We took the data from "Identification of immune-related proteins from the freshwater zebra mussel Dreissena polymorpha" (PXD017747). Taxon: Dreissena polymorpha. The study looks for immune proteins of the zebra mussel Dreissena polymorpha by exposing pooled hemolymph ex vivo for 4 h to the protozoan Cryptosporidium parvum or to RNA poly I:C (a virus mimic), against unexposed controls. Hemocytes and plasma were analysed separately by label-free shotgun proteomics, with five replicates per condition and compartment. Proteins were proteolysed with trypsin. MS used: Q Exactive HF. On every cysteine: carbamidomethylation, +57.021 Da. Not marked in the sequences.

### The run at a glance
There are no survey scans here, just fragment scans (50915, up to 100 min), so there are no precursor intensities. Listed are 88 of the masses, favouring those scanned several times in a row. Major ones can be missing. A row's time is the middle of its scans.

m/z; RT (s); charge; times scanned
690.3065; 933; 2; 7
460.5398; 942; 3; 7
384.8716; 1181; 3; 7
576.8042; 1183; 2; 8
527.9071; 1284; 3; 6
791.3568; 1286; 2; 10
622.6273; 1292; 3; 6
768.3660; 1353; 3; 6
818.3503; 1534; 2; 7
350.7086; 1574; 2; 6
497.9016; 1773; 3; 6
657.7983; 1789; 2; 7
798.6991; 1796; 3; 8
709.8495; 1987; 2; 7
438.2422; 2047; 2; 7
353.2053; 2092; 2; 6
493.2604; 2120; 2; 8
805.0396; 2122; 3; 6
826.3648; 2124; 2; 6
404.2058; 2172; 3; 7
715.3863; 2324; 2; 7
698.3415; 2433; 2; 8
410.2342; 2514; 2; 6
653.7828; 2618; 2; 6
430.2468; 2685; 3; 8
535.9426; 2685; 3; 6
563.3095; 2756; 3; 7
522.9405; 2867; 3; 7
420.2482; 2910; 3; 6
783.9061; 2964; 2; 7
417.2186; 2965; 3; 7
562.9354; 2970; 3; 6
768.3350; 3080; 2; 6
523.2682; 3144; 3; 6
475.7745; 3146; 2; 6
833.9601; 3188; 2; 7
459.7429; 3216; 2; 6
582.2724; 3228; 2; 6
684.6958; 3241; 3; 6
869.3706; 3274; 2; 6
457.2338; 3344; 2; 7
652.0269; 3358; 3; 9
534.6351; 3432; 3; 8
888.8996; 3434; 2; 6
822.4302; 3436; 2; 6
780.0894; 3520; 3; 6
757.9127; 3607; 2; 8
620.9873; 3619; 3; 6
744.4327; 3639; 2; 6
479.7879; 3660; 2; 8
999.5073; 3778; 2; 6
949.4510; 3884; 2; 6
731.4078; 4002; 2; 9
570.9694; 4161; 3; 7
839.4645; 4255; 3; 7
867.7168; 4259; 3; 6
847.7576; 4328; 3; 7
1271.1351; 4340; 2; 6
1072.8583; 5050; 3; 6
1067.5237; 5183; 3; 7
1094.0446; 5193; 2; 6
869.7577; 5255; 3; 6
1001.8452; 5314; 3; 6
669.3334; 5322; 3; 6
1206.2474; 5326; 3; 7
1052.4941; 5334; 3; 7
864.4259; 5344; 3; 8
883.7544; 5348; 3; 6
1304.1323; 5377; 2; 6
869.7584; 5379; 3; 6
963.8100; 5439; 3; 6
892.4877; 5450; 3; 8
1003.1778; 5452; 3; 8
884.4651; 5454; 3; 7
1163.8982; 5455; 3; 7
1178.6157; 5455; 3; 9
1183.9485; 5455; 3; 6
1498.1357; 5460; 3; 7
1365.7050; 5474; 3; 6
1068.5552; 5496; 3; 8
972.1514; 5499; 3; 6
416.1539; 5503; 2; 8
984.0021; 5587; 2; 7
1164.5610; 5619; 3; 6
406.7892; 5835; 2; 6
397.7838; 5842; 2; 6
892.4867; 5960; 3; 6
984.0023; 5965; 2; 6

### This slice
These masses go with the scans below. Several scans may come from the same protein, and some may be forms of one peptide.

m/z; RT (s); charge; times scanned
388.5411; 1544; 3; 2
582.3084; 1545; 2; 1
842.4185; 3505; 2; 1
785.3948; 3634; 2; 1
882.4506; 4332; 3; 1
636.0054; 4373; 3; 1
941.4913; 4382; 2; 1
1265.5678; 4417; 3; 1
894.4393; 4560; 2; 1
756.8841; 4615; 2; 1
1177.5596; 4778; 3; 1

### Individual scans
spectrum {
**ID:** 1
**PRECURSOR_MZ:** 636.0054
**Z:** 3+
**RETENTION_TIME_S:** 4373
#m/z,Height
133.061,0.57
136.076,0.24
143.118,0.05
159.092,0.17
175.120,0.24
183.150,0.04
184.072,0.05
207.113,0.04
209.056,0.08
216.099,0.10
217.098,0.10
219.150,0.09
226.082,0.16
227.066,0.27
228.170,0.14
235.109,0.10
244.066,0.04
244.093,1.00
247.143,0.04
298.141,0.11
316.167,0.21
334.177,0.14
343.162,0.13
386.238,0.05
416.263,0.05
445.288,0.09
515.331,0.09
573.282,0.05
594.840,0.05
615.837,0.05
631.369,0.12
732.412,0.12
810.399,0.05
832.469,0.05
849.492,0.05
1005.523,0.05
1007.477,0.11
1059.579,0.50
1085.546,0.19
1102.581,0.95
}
Matched peaks:
175.120: y1 +R
445.288: y3 +K[Carbamyl]V
631.369: y4 +W
732.412: y5 +T
1005.523: y7 +SW
1102.581: y8 +P
615.837: y9++ +K
244.093: b2 +DQ
343.162: b3 +V
1085.546: y8-NH3
226.082: b2-H2O
227.066: b2-NH3
216.099: a2
207.113: int FS-CO
217.098: int FS-H2O
219.150: int VF-CO
228.170: int VK
235.109: int FS
247.143: int VF
316.167: int VFS-H2O
334.177: int VFS
159.092: imm W
Ranked matches:
  DQVFSVKPSWTWK[Carbamyl]VR [90%]
Source protein: VWFD domain-containing protein (DPMN_105036, A0A9D4H8U5)

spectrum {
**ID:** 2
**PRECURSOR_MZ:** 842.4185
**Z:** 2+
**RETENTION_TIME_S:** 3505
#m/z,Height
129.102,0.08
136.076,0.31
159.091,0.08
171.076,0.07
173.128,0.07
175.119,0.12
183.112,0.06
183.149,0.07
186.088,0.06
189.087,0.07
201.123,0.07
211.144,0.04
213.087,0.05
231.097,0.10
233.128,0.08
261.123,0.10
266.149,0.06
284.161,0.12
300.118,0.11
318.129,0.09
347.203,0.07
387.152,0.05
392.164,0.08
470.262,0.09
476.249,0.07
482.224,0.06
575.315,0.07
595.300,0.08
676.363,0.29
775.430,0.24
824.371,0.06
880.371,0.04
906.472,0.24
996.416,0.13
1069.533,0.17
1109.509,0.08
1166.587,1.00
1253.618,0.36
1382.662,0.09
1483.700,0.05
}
Matched peaks:
175.119: y1 +R
347.203: y3 +TA
476.249: y4 +E
575.315: y5 +V
676.363: y6 +T
775.430: y7 +V
906.472: y8 +M
1069.533: y9 +Y
1166.587: y10 +P
1253.618: y11 +S
1382.662: y12 +E
1483.700: y13 +T
201.123: b2 +LS
1109.509: b10
183.112: b2-H2O
284.161: b3-H2O
173.128: a2
171.076: int ST-H2O
189.087: int ST
213.087: int TE-H2O
231.097: int TE
233.128: int PY-CO
261.123: int PY
300.118: int STE-H2O
318.129: int STE
392.164: int PYM
136.076: imm Y
Ranked matches:
  LSTESPYMVTVETAR [99%]
Source protein: VWFD domain-containing protein (DPMN_105036, A0A9D4H8U5)

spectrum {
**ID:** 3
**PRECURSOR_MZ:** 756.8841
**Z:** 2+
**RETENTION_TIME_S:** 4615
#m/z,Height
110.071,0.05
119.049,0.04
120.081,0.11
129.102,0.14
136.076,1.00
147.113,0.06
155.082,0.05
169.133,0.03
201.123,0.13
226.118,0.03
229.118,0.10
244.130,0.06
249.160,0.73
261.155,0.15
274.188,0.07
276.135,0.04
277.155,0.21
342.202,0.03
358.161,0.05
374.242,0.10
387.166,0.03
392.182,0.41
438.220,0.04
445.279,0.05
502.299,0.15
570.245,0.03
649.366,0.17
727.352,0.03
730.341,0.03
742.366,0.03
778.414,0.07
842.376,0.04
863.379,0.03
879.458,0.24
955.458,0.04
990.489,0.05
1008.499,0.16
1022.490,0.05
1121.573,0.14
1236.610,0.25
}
Matched peaks:
147.113: y1 +K
261.155: y2 +N
374.242: y3 +L
445.279: y4 +A
502.299: y5 +G
649.366: y6 +F
778.414: y7 +E
879.458: y8 +T
1008.499: y9 +E
1121.573: y10 +L
1236.610: y11 +D
277.155: b2 +YL
392.182: b3 +D
129.102: y1-H2O
244.130: y2-NH3
990.489: y9-H2O
249.160: a2
201.123: int LD-CO
229.118: int LD
276.135: int FGA
342.202: int LDL
358.161: int DLE
120.081: imm F
136.076: imm Y
Ranked matches:
  YLDLETEFGALNK [99%]
Source protein: VWFD domain-containing protein (DPMN_105036, A0A9D4H8U5)

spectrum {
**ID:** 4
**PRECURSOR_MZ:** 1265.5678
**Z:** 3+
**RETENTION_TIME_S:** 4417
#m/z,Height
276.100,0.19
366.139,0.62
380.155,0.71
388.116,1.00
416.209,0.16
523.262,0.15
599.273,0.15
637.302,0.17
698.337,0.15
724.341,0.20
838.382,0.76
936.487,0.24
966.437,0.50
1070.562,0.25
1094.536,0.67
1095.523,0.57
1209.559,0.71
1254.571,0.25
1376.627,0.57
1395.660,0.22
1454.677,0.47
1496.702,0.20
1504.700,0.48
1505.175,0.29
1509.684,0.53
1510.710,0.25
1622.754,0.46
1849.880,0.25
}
Matched peaks:
523.262: y4
637.302: y5 +N
724.341: y6 +S
838.382: y7 +N
966.437: y8 +Q
1094.536: y9 +K
1209.559: y10 +D
1395.660: y11 +W
698.337: y11++
1509.684: y12 +N
1622.754: y13 +L
1849.880: y15 +LN
1254.571: y22++
1504.700: y27++
276.100: b2 +QM[Oxidation]
388.116: b3-NH3
Ranked matches:
  QM[Oxidation]EFSFTGVNEGESVNGDLNLNWDKQNSNSNFR picked at isotope +1 [40%]
  QM[Oxidation]EFSFTGVN[Deamidated]EGESVNGDLNLNWDKQNSNSNFR [30%]
  QM[Oxidation]EFSFTGVNEGESVN[Deamidated]GDLNLNWDKQNSNSNFR [10%]
The extra dalton could be deamidation or an isotope peak.
Source protein: VWFD domain-containing protein (DPMN_105036, A0A9D4H8U5)

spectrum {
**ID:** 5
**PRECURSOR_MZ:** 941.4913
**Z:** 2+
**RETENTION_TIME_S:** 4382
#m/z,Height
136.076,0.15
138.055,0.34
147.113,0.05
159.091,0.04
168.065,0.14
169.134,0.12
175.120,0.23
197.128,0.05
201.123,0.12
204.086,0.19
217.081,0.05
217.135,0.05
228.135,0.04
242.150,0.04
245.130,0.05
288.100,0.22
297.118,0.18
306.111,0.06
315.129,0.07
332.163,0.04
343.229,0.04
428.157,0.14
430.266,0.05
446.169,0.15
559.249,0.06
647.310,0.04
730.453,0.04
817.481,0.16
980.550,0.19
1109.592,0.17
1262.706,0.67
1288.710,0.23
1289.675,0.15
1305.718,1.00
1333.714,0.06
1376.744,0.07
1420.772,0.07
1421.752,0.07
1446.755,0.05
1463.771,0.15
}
Matched peaks:
175.120: y1 +R
730.453: y6
817.481: y7 +S
980.550: y8 +Y
1109.592: y9 +E
1305.718: y11 +PV
1376.744: y12 +A
1463.771: y13 +S
306.111: b3 +SSM
1446.755: y13-NH3
288.100: b3-H2O
559.249: b6-H2O
169.134: int PV-CO
197.128: int PV
201.123: int LS
217.135: int ML-CO
245.130: int ML
332.163: int SML
136.076: imm Y
Ranked matches:
  SSMLSAPVEYSGITK[Carbamyl]LR [85%]
Source protein: VWFD domain-containing protein (DPMN_105036, A0A9D4H8U5)

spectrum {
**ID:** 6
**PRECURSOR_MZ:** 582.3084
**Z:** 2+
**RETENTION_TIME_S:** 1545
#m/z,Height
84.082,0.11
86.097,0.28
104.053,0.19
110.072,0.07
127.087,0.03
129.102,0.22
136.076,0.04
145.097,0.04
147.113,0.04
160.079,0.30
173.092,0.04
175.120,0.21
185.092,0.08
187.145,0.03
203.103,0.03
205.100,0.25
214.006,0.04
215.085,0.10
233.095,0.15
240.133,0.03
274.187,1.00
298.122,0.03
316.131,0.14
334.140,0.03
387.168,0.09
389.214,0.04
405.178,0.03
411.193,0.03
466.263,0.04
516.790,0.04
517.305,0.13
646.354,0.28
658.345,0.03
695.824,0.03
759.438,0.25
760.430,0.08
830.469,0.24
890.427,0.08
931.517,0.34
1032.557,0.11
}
Matched peaks:
175.120: y1 +R
274.187: y2 +V
389.214: y3 +D
517.305: y4 +K
646.354: y5 +E
759.438: y6 +I
830.469: y7 +A
931.517: y8 +T
466.263: y8++
1032.557: y9 +T
516.790: y9++
233.095: b2 +MT
334.140: b3 +T
405.178: b4 +A
890.427: b8
215.085: b2-H2O
316.131: b3-H2O
387.168: b4-H2O
205.100: a2
145.097: int TA-CO
173.092: int TA
185.092: int TT-H2O
203.103: int TT
84.082: imm K-NH3
86.097: imm L/I
104.053: imm M
Ranked matches:
  MTTAIEKDVR [99%]
Source protein: VWFD domain-containing protein (DPMN_105036, A0A9D4H8U5)

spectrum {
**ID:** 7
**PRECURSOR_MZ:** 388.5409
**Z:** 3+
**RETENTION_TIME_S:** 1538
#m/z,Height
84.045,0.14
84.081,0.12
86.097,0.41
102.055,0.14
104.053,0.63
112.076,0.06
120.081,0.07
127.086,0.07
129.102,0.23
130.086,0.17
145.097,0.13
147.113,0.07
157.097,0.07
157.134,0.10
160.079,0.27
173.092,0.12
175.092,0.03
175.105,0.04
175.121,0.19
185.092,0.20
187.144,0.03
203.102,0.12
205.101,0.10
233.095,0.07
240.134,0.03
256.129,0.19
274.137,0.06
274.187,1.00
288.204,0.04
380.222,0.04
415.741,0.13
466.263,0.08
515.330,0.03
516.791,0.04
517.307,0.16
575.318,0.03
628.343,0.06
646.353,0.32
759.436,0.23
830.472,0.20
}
Same neutral mass as scan 6, in a different charge state and at about the same time. Shared peaks include scan 6's y1, y2, y4, y5, y6, y7, y8++ and y9++.
Matched peaks:
175.121: y1 +R
274.187: y2 +V
517.307: y4 +KD
646.353: y5 +E
759.436: y6 +I
380.222: y6++
830.472: y7 +A
415.741: y7++
466.263: y8++ +T
516.791: y9++ +T
233.095: b2 +MT
628.343: y5-H2O
205.101: a2
145.097: int TA-CO
173.092: int TA
185.092: int TT-H2O
203.102: int TT
256.129: int TTA-H2O
274.137: int TTA
84.045: imm E-H2O
84.081: imm K-NH3
86.097: imm L/I
102.055: imm E
104.053: imm M
Ranked matches:
  MTTAIEKDVR [99%]
Source protein: VWFD domain-containing protein (DPMN_105036, A0A9D4H8U5)

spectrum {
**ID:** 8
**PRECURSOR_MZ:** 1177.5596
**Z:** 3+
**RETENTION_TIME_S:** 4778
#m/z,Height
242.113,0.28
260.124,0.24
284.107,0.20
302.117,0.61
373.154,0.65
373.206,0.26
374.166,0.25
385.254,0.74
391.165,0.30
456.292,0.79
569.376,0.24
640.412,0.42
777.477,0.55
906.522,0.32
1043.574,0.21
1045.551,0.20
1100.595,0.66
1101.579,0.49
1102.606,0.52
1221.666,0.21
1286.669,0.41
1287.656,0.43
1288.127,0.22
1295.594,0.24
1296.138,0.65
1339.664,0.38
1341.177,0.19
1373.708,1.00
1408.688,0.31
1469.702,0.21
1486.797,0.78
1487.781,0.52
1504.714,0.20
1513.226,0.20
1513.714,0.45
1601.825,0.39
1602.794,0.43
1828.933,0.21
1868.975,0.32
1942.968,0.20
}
Matched peaks:
385.254: y3 +PLR
456.292: y4 +A
569.376: y5 +I
640.412: y6 +A
777.477: y7 +H
906.522: y8 +E
1043.574: y9 +H
1100.595: y10 +G
1286.669: y11 +W
1373.708: y12 +S
1486.797: y13 +I
1601.825: y14 +D
1828.933: y16 +NL
1942.968: y17 +N
1045.551: y18++ +F
1296.138: y22++
1339.664: y23++ +S
1469.702: y25++ +ME
1513.226: y26++ +S
391.165: b4
1504.714: y26-NH3++
302.117: b3-H2O
373.154: b4-H2O
242.113: int STA-H2O
260.124: int STA
373.206: int STAL
Ranked matches:
  MSTALSMESPFEQFNNLDISWGHEHAIAPLR picked at isotope +2 [99%]
Source protein: VWFD domain-containing protein (DPMN_105036, A0A9D4H8U5)

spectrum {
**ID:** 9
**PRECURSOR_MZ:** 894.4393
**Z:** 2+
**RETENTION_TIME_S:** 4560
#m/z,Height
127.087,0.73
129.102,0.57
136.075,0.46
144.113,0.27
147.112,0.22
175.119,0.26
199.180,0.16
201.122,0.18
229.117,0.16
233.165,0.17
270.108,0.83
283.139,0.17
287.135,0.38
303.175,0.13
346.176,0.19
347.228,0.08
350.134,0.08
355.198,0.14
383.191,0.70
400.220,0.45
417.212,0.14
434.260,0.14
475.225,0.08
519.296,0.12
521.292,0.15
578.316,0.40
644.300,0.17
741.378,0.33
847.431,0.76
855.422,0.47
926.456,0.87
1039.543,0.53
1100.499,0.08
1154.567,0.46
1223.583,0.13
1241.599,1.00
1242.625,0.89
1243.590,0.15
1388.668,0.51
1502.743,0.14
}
Matched peaks:
147.112: y1 +K
347.228: y3 +TV
434.260: y4 +S
521.292: y5 +S
578.316: y6 +G
741.378: y7 +Y
855.422: y8 +N
926.456: y9 +A
1039.543: y10 +I
1154.567: y11 +D
1241.599: y12 +S
1388.668: y13 +F
287.135: b2 +K[Carbamyl]D
400.220: b3 +L
129.102: y1-H2O
1223.583: y12-H2O
270.108: b2-NH3
383.191: b3-NH3
144.113: a1
201.122: int TV
229.117: int DL
350.134: int FSD
136.075: imm Y
Ranked matches:
  K[Carbamyl]DLFSDIANYGSSTVK [85%]
Source protein: VWFD domain-containing protein (DPMN_105036, A0A9D4H8U5)

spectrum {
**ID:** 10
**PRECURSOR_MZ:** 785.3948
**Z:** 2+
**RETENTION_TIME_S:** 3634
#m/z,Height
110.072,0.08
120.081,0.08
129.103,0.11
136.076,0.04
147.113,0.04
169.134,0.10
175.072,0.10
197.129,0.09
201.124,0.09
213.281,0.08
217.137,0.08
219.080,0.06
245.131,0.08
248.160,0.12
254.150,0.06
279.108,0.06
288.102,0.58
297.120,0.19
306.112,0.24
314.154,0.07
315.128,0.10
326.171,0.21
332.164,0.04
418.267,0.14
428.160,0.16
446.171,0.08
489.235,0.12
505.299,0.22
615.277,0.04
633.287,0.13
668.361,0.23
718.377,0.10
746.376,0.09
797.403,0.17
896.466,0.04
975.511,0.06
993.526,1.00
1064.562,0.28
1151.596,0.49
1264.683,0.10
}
Against scan 5, the neutral mass is about 312.19 Da lighter. Shared peaks include scan 5's b3. Moved by the same mass: scan 5's y6 to 418.267 (y4 here), y7 to 505.299 (y5 here), y8 to 668.361 (y6 here), y9 to 797.403 (y7 here), y11 to 993.526 (y9 here).
Matched peaks:
147.113: y1 +K
248.160: y2 +T
418.267: y4 +GI
505.299: y5 +S
668.361: y6 +Y
797.403: y7 +E
896.466: y8 +V
993.526: y9 +P
1064.562: y10 +A
1151.596: y11 +S
1264.683: y12 +L
175.072: b2 +SS
306.112: b3 +M
129.103: y1-H2O
975.511: y9-H2O
288.102: b3-H2O
169.134: int PV-CO
197.129: int PV
201.124: int LS
217.137: int ML-CO
219.080: int SM
245.131: int ML
314.154: int SML-H2O
326.171: int PVE
332.164: int SML
489.235: int PVEY
633.287: int PVEYSG
136.076: imm Y
Ranked matches:
  SSMLSAPVEYSGITK [99%]
Source protein: VWFD domain-containing protein (DPMN_105036, A0A9D4H8U5)

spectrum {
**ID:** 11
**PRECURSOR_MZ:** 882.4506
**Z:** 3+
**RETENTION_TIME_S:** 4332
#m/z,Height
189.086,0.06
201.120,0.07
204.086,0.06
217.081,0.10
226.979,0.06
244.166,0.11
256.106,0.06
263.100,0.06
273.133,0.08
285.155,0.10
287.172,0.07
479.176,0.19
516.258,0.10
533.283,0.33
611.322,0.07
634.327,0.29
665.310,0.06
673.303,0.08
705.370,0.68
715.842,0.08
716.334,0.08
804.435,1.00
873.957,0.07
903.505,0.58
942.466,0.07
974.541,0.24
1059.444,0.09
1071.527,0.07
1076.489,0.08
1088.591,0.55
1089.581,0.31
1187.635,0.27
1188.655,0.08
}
Matched peaks:
533.283: y4
634.327: y5 +T
705.370: y6 +A
804.435: y7 +V
903.505: y8 +V
974.541: y9 +A
1088.591: y10 +N
217.081: b2 +TD
479.176: b4 +FD
1059.444: b9
673.303: b12++ +KAS
516.258: y4-NH3
189.086: a2
263.100: int DF
285.155: int VNA
287.172: int KAS
Ranked matches:
  TDFDLTHNDKASIVNAVVATPFNR [99%]
Source protein: VWFD domain-containing protein (DPMN_105036, A0A9D4H8U5)

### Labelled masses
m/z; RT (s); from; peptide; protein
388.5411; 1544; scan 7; MTTAIEKDVR; VWFD domain-containing protein (A0A9D4H8U5)
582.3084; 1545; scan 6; MTTAIEKDVR; VWFD domain-containing protein (A0A9D4H8U5)
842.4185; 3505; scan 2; LSTESPYMVTVETAR; VWFD domain-containing protein (A0A9D4H8U5)
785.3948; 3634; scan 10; SSMLSAPVEYSGITK; VWFD domain-containing protein (A0A9D4H8U5)
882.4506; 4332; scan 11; TDFDLTHNDKASIVNAVVATPFNR; VWFD domain-containing protein (A0A9D4H8U5)
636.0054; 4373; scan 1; DQVFSVKPSWTWK[Carbamyl]VR; VWFD domain-containing protein (A0A9D4H8U5)
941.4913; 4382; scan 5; SSMLSAPVEYSGITK[Carbamyl]LR; VWFD domain-containing protein (A0A9D4H8U5)
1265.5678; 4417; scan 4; QM[Oxidation]EFSFTGVNEGESVNGDLNLNWDKQNSNSNFR picked at isotope +1 (uncertain); VWFD domain-containing protein (A0A9D4H8U5)
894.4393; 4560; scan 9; K[Carbamyl]DLFSDIANYGSSTVK; VWFD domain-containing protein (A0A9D4H8U5)
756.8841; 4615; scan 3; YLDLETEFGALNK; VWFD domain-containing protein (A0A9D4H8U5)
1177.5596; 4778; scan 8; MSTALSMESPFEQFNNLDISWGHEHAIAPLR picked at isotope +2; VWFD domain-containing protein (A0A9D4H8U5)

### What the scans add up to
- Scans 1, 2, 3, 4, 5, 6, 7, 8, 9, 10 and 11: 10 peptides of VWFD domain-containing protein (DPMN_105036, A0A9D4H8U5). These scans cover residues 4-27, 130-139, 394-410, 459-473, 480-510, 524-536, 548-580, 847-861 and 940-955 of its 1910 residues.